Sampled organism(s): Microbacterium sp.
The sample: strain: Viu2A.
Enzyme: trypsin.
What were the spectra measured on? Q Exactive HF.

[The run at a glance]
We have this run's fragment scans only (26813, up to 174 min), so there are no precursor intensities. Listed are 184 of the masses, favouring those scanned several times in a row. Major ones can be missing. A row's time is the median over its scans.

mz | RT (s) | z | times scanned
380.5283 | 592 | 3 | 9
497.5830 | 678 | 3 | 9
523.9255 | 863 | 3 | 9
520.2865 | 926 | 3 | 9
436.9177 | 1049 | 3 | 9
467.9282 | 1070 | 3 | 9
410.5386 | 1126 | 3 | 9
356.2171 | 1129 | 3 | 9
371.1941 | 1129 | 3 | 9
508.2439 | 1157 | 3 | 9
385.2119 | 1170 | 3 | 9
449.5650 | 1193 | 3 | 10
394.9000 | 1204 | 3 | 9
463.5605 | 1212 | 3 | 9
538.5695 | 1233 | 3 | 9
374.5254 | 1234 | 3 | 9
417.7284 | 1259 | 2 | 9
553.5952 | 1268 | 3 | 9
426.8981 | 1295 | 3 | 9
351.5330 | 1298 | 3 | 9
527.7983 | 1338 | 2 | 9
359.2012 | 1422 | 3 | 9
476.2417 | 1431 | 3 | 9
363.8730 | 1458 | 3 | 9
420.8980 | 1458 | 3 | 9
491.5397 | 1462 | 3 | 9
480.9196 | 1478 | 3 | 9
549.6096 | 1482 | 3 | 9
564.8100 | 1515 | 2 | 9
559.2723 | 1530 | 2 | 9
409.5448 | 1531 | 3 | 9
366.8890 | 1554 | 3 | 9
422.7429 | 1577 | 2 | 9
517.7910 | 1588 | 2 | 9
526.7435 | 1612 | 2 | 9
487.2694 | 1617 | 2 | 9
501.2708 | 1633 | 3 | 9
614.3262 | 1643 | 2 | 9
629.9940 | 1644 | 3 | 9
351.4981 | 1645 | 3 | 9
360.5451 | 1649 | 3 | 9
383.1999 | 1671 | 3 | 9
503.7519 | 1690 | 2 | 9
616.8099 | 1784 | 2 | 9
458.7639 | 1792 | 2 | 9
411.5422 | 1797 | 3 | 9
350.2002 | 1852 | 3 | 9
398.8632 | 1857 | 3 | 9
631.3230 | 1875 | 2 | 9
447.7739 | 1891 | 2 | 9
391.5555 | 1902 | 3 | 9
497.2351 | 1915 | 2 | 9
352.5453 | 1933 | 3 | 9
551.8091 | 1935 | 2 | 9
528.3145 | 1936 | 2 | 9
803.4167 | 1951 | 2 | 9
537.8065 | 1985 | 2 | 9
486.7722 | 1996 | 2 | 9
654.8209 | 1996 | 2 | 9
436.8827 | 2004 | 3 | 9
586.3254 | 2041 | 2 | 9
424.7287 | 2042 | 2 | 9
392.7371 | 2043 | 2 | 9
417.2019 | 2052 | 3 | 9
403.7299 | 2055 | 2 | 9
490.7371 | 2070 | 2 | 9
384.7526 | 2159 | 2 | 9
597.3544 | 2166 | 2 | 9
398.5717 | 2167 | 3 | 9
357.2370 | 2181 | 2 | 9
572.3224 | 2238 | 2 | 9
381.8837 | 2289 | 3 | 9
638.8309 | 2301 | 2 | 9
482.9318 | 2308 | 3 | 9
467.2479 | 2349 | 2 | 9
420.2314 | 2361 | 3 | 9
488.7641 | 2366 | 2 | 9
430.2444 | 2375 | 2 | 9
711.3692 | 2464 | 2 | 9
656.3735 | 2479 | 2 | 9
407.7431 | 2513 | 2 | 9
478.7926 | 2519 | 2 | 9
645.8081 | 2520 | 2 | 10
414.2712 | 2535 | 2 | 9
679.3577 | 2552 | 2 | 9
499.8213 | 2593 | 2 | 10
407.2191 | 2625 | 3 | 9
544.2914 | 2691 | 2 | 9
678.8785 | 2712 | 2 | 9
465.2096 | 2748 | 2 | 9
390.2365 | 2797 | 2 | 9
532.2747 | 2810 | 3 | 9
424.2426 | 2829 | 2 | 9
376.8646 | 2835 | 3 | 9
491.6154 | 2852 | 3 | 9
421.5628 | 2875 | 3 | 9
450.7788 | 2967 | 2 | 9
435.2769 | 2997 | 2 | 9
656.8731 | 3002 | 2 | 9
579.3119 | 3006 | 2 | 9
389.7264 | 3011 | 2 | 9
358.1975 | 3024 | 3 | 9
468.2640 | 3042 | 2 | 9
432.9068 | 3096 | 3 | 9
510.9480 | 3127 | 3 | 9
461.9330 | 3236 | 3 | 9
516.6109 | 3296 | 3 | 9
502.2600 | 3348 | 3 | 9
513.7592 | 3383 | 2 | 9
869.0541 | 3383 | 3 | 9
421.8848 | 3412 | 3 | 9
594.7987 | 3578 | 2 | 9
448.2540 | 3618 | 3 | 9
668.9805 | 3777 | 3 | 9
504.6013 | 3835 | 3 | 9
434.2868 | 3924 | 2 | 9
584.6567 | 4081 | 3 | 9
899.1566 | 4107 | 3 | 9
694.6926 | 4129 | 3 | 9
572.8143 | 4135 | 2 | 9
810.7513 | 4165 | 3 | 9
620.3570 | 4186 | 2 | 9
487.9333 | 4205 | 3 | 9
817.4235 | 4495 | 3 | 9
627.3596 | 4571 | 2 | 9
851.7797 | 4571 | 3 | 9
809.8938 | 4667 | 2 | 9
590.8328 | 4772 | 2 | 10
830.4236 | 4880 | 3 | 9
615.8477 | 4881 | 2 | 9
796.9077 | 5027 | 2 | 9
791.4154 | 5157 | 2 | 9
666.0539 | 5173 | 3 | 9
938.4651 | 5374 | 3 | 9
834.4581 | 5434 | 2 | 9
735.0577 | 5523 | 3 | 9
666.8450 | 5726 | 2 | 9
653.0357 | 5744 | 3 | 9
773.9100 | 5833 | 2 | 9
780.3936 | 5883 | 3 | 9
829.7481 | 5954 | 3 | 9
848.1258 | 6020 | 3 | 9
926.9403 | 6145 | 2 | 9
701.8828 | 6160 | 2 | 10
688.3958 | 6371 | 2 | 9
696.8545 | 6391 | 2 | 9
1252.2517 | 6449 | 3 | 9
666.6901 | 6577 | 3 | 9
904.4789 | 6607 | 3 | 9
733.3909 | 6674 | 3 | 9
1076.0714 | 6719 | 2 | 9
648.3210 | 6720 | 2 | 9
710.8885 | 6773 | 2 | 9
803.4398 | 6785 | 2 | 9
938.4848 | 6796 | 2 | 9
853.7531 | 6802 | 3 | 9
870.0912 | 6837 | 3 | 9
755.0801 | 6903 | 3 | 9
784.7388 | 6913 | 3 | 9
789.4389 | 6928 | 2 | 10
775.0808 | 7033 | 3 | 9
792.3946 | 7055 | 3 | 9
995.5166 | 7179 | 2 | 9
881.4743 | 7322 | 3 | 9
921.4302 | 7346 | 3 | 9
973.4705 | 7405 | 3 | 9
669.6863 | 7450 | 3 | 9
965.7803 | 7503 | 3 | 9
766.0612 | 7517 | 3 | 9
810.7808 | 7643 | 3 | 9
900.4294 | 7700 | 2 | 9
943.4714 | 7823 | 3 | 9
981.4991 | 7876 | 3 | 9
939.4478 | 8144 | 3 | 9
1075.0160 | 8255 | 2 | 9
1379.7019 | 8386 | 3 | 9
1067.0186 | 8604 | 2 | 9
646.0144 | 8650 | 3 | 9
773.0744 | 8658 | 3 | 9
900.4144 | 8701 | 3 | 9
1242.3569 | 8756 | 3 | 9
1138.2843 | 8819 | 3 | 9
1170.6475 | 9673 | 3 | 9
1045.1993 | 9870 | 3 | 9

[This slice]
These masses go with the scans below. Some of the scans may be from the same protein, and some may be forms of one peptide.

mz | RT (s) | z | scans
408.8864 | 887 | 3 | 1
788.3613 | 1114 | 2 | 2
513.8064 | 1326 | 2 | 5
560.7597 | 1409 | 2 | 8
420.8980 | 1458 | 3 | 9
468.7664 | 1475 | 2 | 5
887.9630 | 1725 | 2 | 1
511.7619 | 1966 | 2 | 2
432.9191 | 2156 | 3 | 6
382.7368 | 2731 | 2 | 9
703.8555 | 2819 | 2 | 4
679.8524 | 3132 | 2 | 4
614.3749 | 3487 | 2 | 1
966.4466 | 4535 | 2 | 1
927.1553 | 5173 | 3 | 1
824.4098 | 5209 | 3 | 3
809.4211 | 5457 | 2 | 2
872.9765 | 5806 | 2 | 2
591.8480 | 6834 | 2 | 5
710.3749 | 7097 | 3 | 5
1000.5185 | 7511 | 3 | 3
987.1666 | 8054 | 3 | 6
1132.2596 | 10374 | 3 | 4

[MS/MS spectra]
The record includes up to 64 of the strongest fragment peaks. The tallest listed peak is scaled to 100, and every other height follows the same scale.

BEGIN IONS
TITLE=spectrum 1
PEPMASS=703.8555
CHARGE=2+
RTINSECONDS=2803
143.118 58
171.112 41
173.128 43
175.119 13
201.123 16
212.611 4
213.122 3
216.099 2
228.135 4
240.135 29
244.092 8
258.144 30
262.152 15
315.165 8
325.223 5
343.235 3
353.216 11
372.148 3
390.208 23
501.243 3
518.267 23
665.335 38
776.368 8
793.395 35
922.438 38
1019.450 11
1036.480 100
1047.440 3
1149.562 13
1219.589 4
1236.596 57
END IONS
Fragment annotation:
mz,ion
175.119,y1
262.152,y2
390.208,y3
518.267,y4
665.335,y5
793.395,y6
922.438,y7
1036.480,y8
1149.562,y9
1236.596,y10
171.112,b2
258.144,b3
501.243,y4-NH3
776.368,y6-NH3
1019.450,y8-NH3
240.135,b3-H2O
353.216,b4-H2O
143.118,a2
173.128,SI-CO internal
201.123,SI internal
216.099,QS internal
228.135,IN internal
244.092,NE internal
315.165,SIN internal
372.148,NEQ internal
Possible sequences:
- AVSINEQFQQSR (very high)
Source protein: Probable malate:quinone oxidoreductase (mqo, A0A4Y4B1B1, Microbacterium maritypicum)

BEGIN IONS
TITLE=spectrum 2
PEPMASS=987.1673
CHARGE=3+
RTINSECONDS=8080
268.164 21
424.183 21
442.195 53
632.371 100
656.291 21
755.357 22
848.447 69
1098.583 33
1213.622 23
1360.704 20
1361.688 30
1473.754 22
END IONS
Fragment annotation:
mz,ion
632.371,y6
848.447,y8
1098.583,y10
1213.622,y11
1360.704,y12
1473.754,y13
268.164,b3
755.357,b8
442.195,PAGTD internal
Possible sequences:
- VPAGTDVDFGALTNQLFDHLTDSGVTLR (high)
Source protein: Probable malate:quinone oxidoreductase (mqo, A0A4Y4B1B1, Microbacterium maritypicum)

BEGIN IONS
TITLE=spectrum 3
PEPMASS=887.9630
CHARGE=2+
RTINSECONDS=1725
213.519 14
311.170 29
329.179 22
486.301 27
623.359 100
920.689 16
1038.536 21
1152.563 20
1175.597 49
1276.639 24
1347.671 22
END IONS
Fragment annotation:
mz,ion
486.301,y4
623.359,y5
1038.536,y9
1175.597,y10
1276.639,y11
1347.671,y12
329.179,b4
1152.563,b12
311.170,b4-H2O
Possible sequences:
- AVSAVATHSNVDHPLTR (high)
Source protein: F0F1 ATP synthase subunit gamma (NMQ05_10725, A0ACD4B256, Microbacterium maritypicum)

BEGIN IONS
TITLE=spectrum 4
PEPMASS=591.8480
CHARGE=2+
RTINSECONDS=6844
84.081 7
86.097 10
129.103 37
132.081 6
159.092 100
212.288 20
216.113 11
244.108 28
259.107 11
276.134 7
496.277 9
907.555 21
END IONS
Fragment annotation:
mz,ion
276.134,y2
907.555,b9
216.113,GW-CO internal
244.108,GW internal
496.277,PGLEV internal
84.081,Imm-K-NH3
86.097,Imm-L/I
159.092,Imm-W
Possible sequences:
- KLPGLEVLGWA (low)
Source protein: Phosphoglycerate kinase (pgk, A0AAD3X5J6, Microbacterium maritypicum), if the peptide is right

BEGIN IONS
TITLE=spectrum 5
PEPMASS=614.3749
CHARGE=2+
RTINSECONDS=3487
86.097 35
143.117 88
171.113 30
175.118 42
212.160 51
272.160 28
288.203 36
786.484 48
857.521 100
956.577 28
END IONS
Fragment annotation:
mz,ion
175.118,y1
288.203,y2
786.484,y6
857.521,y7
171.113,b2
272.160,b3
143.117,a2
86.097,Imm-L/I
Possible sequences:
- GLTVAQLKELR (very high)
Source protein: 50S ribosomal protein L10 (rplJ, A0ACD4B453, Microbacterium maritypicum)

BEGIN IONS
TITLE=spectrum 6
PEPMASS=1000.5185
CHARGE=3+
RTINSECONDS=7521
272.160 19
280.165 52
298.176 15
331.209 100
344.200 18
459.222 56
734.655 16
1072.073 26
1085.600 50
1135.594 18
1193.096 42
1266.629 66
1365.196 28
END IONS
Fragment annotation:
mz,ion
331.209,y3
1085.600,y10
1135.594,y22 2+
1193.096,y23 2+
1266.629,y24 2+
272.160,b3
280.165,TPV-H2O internal
298.176,TPV internal
459.222,PVFD internal
Possible sequences:
- VATPVFDGASEEEIAGLLDATIPTRDGVR (low)
Source protein: DNA-directed RNA polymerase subunit beta (rpoB, A0AAD3X169, Microbacterium maritypicum), if the peptide is right

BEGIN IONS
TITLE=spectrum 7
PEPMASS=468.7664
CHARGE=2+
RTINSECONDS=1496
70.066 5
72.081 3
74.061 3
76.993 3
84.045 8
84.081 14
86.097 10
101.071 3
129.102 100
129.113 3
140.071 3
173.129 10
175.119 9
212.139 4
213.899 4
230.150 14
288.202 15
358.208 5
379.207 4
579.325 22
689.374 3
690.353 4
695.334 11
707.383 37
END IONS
Fragment annotation:
mz,ion
175.119,y1
379.207,y3
579.325,y5
707.383,y6
230.150,b2
358.208,b3
689.374,y6-H2O
690.353,y6-NH3
212.139,b2-H2O
74.061,a1
84.045,Imm-Q-NH3
84.081,Imm-K-NH3
86.097,Imm-L/I
101.071,Imm-Q
129.113,Imm-R
Possible sequences:
- TKQSIFGR (very high)
Source protein: PspA/IM30 family protein (F6W70_06225, A0AAD3X4A0, Microbacterium maritypicum)

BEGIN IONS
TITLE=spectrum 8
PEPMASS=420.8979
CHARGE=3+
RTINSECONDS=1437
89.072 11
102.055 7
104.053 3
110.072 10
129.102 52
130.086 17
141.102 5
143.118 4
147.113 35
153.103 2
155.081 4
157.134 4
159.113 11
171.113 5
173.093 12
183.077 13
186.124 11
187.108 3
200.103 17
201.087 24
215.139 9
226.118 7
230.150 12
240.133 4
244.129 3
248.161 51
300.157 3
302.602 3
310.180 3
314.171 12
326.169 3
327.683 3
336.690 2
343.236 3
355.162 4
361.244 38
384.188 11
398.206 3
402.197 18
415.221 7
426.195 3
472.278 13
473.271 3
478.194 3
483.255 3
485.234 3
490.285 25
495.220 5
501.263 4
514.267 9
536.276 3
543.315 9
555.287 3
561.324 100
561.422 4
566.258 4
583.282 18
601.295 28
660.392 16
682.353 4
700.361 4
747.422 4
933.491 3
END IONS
Fragment annotation:
mz,ion
147.113,y1
248.161,y2
361.244,y3
490.285,y4
561.324,y5
660.392,y6
747.422,y7
933.491,y9
200.103,b2
514.267,b5
601.295,b6
700.361,b7
129.102,y1-H2O
130.086,y1-NH3
230.150,y2-H2O
343.236,y3-H2O
472.278,y4-H2O
543.315,y5-H2O
183.077,b2-NH3
426.195,b4-NH3
583.282,b6-H2O
682.353,b7-H2O
415.221,precursor-NH3 3+
143.118,VA-CO internal
159.113,SV-CO internal
171.113,VA internal
173.093,AE-CO internal
187.108,SV internal
201.087,AE internal
215.139,LT internal
244.129,KD internal
300.157,VAE internal
314.171,AEL internal
402.197,KDAS internal
102.055,Imm-E
Possible sequences:
- AQKDASVAELTK (very high)
Source protein: 50S ribosomal protein L10 (rplJ, A0ACD4B453, Microbacterium maritypicum)

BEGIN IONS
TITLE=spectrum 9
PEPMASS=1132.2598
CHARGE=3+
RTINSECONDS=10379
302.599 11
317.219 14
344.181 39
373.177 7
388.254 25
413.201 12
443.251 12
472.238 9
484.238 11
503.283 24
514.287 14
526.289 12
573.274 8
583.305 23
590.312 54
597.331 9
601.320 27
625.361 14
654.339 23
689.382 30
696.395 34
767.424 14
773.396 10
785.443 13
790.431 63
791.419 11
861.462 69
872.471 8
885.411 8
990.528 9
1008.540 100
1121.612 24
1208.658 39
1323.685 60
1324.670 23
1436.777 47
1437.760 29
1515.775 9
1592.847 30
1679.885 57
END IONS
Fragment annotation:
mz,ion
317.219,y3
388.254,y4
503.283,y5
590.312,y6
689.382,y7
790.431,y8
861.462,y9
1008.540,y10
1121.612,y11
1208.658,y12
1323.685,y13
1436.777,y14
1592.847,y16
1679.885,y17
344.181,b3
443.251,b4
514.287,b5
601.320,b6
785.443,b8
872.471,b9
1515.775,b16
773.396,y8-NH3
990.528,y10-H2O
583.305,b6-H2O
696.395,b7-H2O
767.424,b8-H2O
Possible sequences:
- TELVASIASATGQSQATVSGVLDSLFATVSDAVAK (very high)
Source protein: HU family DNA-binding protein (NMQ05_17290, A0ACD4B633, Microbacterium maritypicum)

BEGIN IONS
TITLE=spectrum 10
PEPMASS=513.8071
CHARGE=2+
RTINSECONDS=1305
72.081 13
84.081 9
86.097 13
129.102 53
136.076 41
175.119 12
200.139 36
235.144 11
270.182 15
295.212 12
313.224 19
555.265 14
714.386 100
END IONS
Fragment annotation:
mz,ion
175.119,y1
714.386,y8
200.139,b2
313.224,b3
295.212,b3-H2O
72.081,Imm-V
84.081,Imm-K-NH3
86.097,Imm-L/I
Possible sequences:
- AKLPGSAVAGR (high)
Source protein: Phosphate acetyltransferase (F6W70_03485, A0AAD3X389, Microbacterium maritypicum)

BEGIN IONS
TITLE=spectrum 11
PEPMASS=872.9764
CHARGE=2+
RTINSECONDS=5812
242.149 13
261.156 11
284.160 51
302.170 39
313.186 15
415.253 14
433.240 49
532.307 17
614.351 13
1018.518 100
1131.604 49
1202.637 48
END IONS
Fragment annotation:
mz,ion
261.156,y2
433.240,y4
532.307,y5
1018.518,y11
1131.604,y12
1202.637,y13
302.170,b3
415.253,b4
614.351,b6
284.160,b3-H2O
242.149,LQ internal
313.186,LQA internal
Possible sequences:
- TSILQAIGSGADVVTANK (high)
Source protein: Homoserine dehydrogenase (F6W70_06435, A0AAD3ZZJ3, Microbacterium maritypicum)

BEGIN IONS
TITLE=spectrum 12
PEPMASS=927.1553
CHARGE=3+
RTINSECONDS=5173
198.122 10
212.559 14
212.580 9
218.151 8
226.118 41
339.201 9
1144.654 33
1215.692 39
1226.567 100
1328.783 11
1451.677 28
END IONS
Fragment annotation:
mz,ion
1144.654,y10
1215.692,y11
1328.783,y12
1226.567,b12
1451.677,b14
198.122,PQ-CO internal
226.118,PQ internal
339.201,PQI internal
Possible sequences:
- (-17.03)-QISAEREATGAEPQIAAQTEIVDKLK (low)
Source protein: PspA/IM30 family protein (F6W70_06225, A0AAD3X4A0, Microbacterium maritypicum), if the peptide is right

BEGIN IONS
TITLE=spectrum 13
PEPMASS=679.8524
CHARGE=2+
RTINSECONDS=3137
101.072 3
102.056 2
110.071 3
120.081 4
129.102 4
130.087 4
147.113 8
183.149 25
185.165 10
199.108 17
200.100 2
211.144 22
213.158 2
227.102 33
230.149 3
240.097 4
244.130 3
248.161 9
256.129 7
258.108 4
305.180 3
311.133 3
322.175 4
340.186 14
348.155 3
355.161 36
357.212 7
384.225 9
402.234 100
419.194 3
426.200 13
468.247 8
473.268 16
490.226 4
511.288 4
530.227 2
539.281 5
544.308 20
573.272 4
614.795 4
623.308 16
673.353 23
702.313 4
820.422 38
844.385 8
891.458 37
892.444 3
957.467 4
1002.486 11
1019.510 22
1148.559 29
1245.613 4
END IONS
Fragment annotation:
mz,ion
147.113,y1
248.161,y2
305.180,y3
402.234,y4
473.268,y5
544.308,y6
673.353,y7
820.422,y8
891.458,y9
1019.510,y10
1148.559,y11
1245.613,y12
623.308,y12 2+
211.144,b2
340.186,b3
468.247,b4
539.281,b5
957.467,b9
129.102,y1-H2O
130.087,y1-NH3
230.149,y2-H2O
384.225,y4-H2O
1002.486,y10-NH3
614.795,y12-NH3 2+
322.175,b3-H2O
183.149,a2
511.288,a5
199.108,PE-CO internal
227.102,PE internal
240.097,EQ-H2O internal
256.129,PGT internal
258.108,EQ internal
348.155,AFE internal
355.161,PEQ internal
419.194,AFEA internal
426.200,PEQA internal
702.313,PEQAFE internal
101.072,Imm-Q
102.056,Imm-E
120.081,Imm-F
Possible sequences:
- LPEQAFEAAPGTK (very high)
Source protein: DNA-directed RNA polymerase subunit beta (rpoB, A0AAD3X169, Microbacterium maritypicum)

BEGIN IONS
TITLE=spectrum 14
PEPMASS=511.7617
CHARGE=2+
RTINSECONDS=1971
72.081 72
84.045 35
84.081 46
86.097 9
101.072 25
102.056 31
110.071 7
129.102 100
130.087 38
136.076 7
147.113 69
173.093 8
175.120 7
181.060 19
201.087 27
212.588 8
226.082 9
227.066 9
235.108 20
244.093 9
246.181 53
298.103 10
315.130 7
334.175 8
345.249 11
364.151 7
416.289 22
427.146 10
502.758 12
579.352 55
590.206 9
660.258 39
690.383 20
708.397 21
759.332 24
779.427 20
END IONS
Fragment annotation:
mz,ion
147.113,y1
246.181,y2
345.249,y3
416.289,y4
579.352,y5
708.397,y6
779.427,y7
244.093,b2
315.130,b3
129.102,y1-H2O
130.087,y1-NH3
690.383,y6-H2O
226.082,b2-H2O
227.066,b2-NH3
298.103,b3-NH3
427.146,b4-NH3
590.206,b5-NH3
660.258,b6-H2O
759.332,b7-H2O
101.072,a1
502.758,precursor-H2O 2+
173.093,AE-CO internal
201.087,AE internal
235.108,YA internal
334.175,YAV internal
364.151,AEY internal
72.081,Imm-V
84.045,Imm-E-H2O
84.081,Imm-K-NH3
102.056,Imm-E
136.076,Imm-Y
Possible sequences:
- QDAEYAVVK (very high)
Source protein: 50S ribosomal protein L10 (rplJ, A0ACD4B453, Microbacterium maritypicum)

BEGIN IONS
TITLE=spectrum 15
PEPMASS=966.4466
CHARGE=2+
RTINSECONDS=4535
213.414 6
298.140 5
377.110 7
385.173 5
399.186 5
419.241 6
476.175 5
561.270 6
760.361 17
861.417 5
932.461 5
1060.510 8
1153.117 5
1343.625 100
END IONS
Fragment annotation:
mz,ion
419.241,y3
760.361,y6
861.417,y7
932.461,y8
1060.510,y9
1343.625,y12
476.175,b4
298.140,b3-H2O
377.110,TDC(+57.02) internal
399.186,ATPE internal
Possible sequences:
- VTDC(+57.02)IPADQATPEDLMR (high)
Source protein: Sugar ABC transporter ATP-binding protein (gguA, A0ACD4BAS7, Microbacterium maritypicum)

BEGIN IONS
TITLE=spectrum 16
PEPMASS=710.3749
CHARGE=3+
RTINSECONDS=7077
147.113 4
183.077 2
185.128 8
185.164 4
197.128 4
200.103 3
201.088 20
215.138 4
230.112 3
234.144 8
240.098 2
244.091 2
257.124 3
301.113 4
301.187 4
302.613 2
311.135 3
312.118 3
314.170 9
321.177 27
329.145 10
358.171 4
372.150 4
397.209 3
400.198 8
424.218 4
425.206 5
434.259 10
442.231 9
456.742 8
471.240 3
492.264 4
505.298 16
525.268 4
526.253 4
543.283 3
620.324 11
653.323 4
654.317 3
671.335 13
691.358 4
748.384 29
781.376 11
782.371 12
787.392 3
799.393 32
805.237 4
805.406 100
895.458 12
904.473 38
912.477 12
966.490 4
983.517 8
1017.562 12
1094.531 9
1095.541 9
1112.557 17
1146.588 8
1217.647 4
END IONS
Fragment annotation:
mz,ion
147.113,y1
234.144,y2
321.177,y3
434.259,y4
505.298,y5
620.324,y6
691.358,y7
748.384,y8
805.406,y9
904.473,y10
1017.562,y11
1146.588,y12
1217.647,y13
200.103,b2
329.145,b3
442.231,b4
543.283,b5
671.335,b6
799.393,b7
912.477,b8
983.517,b9
1112.557,b10
787.392,y9-H2O
183.077,b2-NH3
311.135,b3-H2O
312.118,b3-NH3
424.218,b4-H2O
425.206,b4-NH3
525.268,b5-H2O
526.253,b5-NH3
653.323,b6-H2O
654.317,b6-NH3
781.376,b7-H2O
782.371,b7-NH3
895.458,b8-NH3
966.490,b9-NH3
1095.541,b10-NH3
185.128,IA internal
197.128,IT-H2O internal
201.088,AE internal
215.138,IT internal
230.112,TQ internal
244.091,GAD internal
257.124,QQ internal
301.113,GGAD internal
314.170,AEI internal
358.171,TQQ internal
Possible sequences:
- QAEITQQIAEIVGGADALSSK (very high)
Source protein: F0F1 ATP synthase subunit gamma (NMQ05_10725, A0ACD4B256, Microbacterium maritypicum)

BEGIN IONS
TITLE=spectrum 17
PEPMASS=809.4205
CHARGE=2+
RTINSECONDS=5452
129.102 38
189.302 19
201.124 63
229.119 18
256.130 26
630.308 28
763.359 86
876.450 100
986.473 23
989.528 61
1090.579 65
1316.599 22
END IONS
Fragment annotation:
mz,ion
763.359,y7
876.450,y8
989.528,y9
1090.579,y10
229.119,b2
201.124,a2
Possible sequences:
- EVADLTILGDESSIR (high)
Source protein: Phosphate acetyltransferase (F6W70_03485, A0AAD3X389, Microbacterium maritypicum)

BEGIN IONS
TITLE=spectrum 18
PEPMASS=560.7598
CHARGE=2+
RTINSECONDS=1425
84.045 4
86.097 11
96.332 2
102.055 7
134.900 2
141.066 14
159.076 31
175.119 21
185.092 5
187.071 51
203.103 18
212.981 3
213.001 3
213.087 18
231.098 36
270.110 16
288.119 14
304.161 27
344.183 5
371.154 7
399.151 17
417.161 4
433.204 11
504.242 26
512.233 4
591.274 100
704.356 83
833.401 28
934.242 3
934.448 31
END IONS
Fragment annotation:
mz,ion
175.119,y1
304.161,y2
433.204,y3
504.242,y4
591.274,y5
704.356,y6
833.401,y7
934.448,y8
187.071,b2
288.119,b3
417.161,b4
270.110,b3-H2O
399.151,b4-H2O
512.233,b5-H2O
159.076,a2
203.103,ET-CO internal
213.087,ET-H2O internal
231.098,ET internal
344.183,TEL internal
84.045,Imm-E-H2O
86.097,Imm-L/I
102.055,Imm-E
Possible sequences:
- GETELSAEER (very high)
Source protein: DNA-directed RNA polymerase subunit beta (rpoB, A0AAD3X169, Microbacterium maritypicum)

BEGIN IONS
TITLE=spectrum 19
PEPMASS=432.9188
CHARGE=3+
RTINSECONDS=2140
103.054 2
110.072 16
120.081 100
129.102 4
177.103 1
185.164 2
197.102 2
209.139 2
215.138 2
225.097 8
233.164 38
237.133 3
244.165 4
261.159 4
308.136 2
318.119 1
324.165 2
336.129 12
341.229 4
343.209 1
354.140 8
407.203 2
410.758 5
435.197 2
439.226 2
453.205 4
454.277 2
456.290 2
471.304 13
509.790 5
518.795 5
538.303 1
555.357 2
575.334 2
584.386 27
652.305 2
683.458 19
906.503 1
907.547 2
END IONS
Fragment annotation:
mz,ion
244.165,y2
471.304,y4
584.386,y5
683.458,y6
410.758,y7 2+
907.547,y8
454.277,y8 2+
518.795,y9 2+
575.334,y10 2+
261.159,b2
129.102,y1-H2O
509.790,y9-H2O 2+
233.164,a2
197.102,SH-CO internal
209.139,HV-CO internal
225.097,SH internal
237.133,HV internal
324.165,SHV internal
336.129,ESH-H2O internal
341.229,LAR internal
354.140,ESH internal
453.205,ESHV internal
110.072,Imm-H
120.081,Imm-F
Possible sequences:
- FIESHVLARPK (very high)
Source protein: DNA-directed RNA polymerase subunit beta (rpoB, A0AAD3X169, Microbacterium maritypicum)

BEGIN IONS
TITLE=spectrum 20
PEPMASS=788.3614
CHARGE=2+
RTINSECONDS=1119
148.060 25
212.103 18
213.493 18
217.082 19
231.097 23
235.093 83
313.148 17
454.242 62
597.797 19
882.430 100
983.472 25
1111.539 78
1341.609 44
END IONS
Fragment annotation:
mz,ion
148.060,y1
235.093,y2
454.242,b4
882.430,b8
983.472,b9
1111.539,b10
1341.609,b12
217.082,y2-H2O
597.797,b11-H2O 2+
231.097,TE internal
Possible sequences:
- RPAEPTTETQTESE (high)
Source protein: DUF4233 domain-containing protein (F6W70_09860, A0AAD3X5H0, Microbacterium maritypicum)

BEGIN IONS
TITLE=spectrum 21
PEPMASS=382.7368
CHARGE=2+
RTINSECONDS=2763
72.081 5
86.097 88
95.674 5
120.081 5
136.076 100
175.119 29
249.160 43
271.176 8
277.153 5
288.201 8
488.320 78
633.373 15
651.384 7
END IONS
Fragment annotation:
mz,ion
488.320,y5
277.153,b2
249.160,a2
271.176,AAK internal
86.097,Imm-L/I
136.076,Imm-Y
Possible sequences:
- YLAAAKK (low)
Source protein: Uncharacterized protein (MTE01_14440, A0A4Y3QKN4, Microbacterium testaceum), if the peptide is right

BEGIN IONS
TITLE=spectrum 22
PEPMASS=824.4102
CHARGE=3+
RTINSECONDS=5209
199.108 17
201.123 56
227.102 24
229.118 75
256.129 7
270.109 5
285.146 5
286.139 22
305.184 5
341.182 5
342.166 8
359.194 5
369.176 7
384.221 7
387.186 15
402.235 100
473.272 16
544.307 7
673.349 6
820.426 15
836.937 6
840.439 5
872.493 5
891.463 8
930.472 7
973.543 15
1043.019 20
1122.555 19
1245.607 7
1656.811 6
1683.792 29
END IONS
Against scan 13, the neutral mass is about 1112.52 Da heavier. Shared peaks include that scan's y3, y4, y5, y6, y7, y8, y9 and y12.
Fragment annotation:
mz,ion
305.184,y3
402.235,y4
473.272,y5
544.307,y6
673.349,y7
820.426,y8
891.463,y9
1245.607,y12
836.937,y16 2+
1043.019,y19 2+
229.118,b2
286.139,b3
387.186,b4
384.221,y4-H2O
369.176,b4-H2O
201.123,a2
359.194,a4
199.108,TP internal
227.102,PE internal
256.129,GTP internal
Possible sequences:
- VEGTPEWASRLPEQAFEAAPGTK (very high)
Source protein: DNA-directed RNA polymerase subunit beta (rpoB, A0AAD3X169, Microbacterium maritypicum)

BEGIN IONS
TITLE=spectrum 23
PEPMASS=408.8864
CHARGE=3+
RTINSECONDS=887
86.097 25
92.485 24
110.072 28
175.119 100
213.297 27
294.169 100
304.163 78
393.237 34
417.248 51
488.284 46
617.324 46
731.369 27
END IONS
Fragment annotation:
mz,ion
175.119,y1
304.163,y2
417.248,y3
488.284,y4
617.324,y5
731.369,y6
294.169,b2
393.237,b3
86.097,Imm-L/I
110.072,Imm-H
Possible sequences:
- RHVTNEAIER (very high)
Source protein: Acyl-CoA dehydrogenase (F6W70_11945, A0AAD3ZY67, Microbacterium maritypicum)

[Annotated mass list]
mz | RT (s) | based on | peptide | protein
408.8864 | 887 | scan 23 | RHVTNEAIER | Acyl-CoA dehydrogenase (A0AAD3ZY67)
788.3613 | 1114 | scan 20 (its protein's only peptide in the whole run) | RPAEPTTETQTESE | DUF4233 domain-containing protein (A0AAD3X5H0) (rests on one peptide)
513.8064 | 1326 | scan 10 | AKLPGSAVAGR | Phosphate acetyltransferase (A0AAD3X389)
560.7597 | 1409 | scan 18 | GETELSAEER | rpoB
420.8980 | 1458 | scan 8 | AQKDASVAELTK | rplJ
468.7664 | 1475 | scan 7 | TKQSIFGR | PspA/IM30 family protein (A0AAD3X4A0)
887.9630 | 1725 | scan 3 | AVSAVATHSNVDHPLTR | F0F1 ATP synthase subunit gamma (A0ACD4B256)
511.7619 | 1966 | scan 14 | QDAEYAVVK | rplJ
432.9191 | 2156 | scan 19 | FIESHVLARPK | rpoB
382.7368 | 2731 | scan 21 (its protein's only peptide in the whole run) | YLAAAKK (only a guess) | Uncharacterized protein (A0A4Y3QKN4), if the peptide is right (rests on one peptide)
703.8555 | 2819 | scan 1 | AVSINEQFQQSR | mqo
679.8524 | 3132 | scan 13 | LPEQAFEAAPGTK | rpoB
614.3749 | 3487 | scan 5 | GLTVAQLKELR | rplJ
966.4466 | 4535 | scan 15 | VTDC(+57.02)IPADQATPEDLMR | gguA
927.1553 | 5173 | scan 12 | (-17.03)-QISAEREATGAEPQIAAQTEIVDKLK (uncertain) | PspA/IM30 family protein (A0AAD3X4A0), if the peptide is right
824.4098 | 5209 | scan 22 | VEGTPEWASRLPEQAFEAAPGTK | rpoB
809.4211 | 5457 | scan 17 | EVADLTILGDESSIR | Phosphate acetyltransferase (A0AAD3X389)
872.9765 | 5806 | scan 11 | TSILQAIGSGADVVTANK | Homoserine dehydrogenase (A0AAD3ZZJ3)
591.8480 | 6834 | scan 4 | KLPGLEVLGWA (uncertain) | pgk, if the peptide is right
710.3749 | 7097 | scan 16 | QAEITQQIAEIVGGADALSSK | F0F1 ATP synthase subunit gamma (A0ACD4B256)
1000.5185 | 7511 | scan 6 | VATPVFDGASEEEIAGLLDATIPTRDGVR (uncertain) | rpoB, if the peptide is right
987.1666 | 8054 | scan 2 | VPAGTDVDFGALTNQLFDHLTDSGVTLR | mqo
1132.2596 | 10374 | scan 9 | TELVASIASATGQSQATVSGVLDSLFATVSDAVAK | HU family DNA-binding protein (A0ACD4B633)

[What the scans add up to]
- Scans 1 and 2: 2 peptides of Probable malate:quinone oxidoreductase (mqo, A0A4Y4B1B1, Microbacterium maritypicum). These scans cover residues 78-89 and 173-200 of its 490 residues.
- Scans 3 and 16: 2 peptides of F0F1 ATP synthase subunit gamma (NMQ05_10725, A0ACD4B256, Microbacterium maritypicum). These scans cover residues 53-69 and 278-298 of its 298 residues.
- Scans 5, 8 and 14: 3 peptides of 50S ribosomal protein L10 (rplJ, A0ACD4B453, Microbacterium maritypicum). These scans cover residues 2-13, 28-38 and 43-51 of its 162 residues.
- Scans 10 and 17: 2 peptides of Phosphate acetyltransferase (F6W70_03485, A0AAD3X389, Microbacterium maritypicum). These scans cover residues 417-431 and 628-638 of its 710 residues.
- Scans 13, 18, 19 and 22: 4 peptides of DNA-directed RNA polymerase subunit beta (rpoB, A0AAD3X169, Microbacterium maritypicum). These scans cover residues 544-554, 802-811 and 939-961 of its 1167 residues. Scan 6 may belong here too.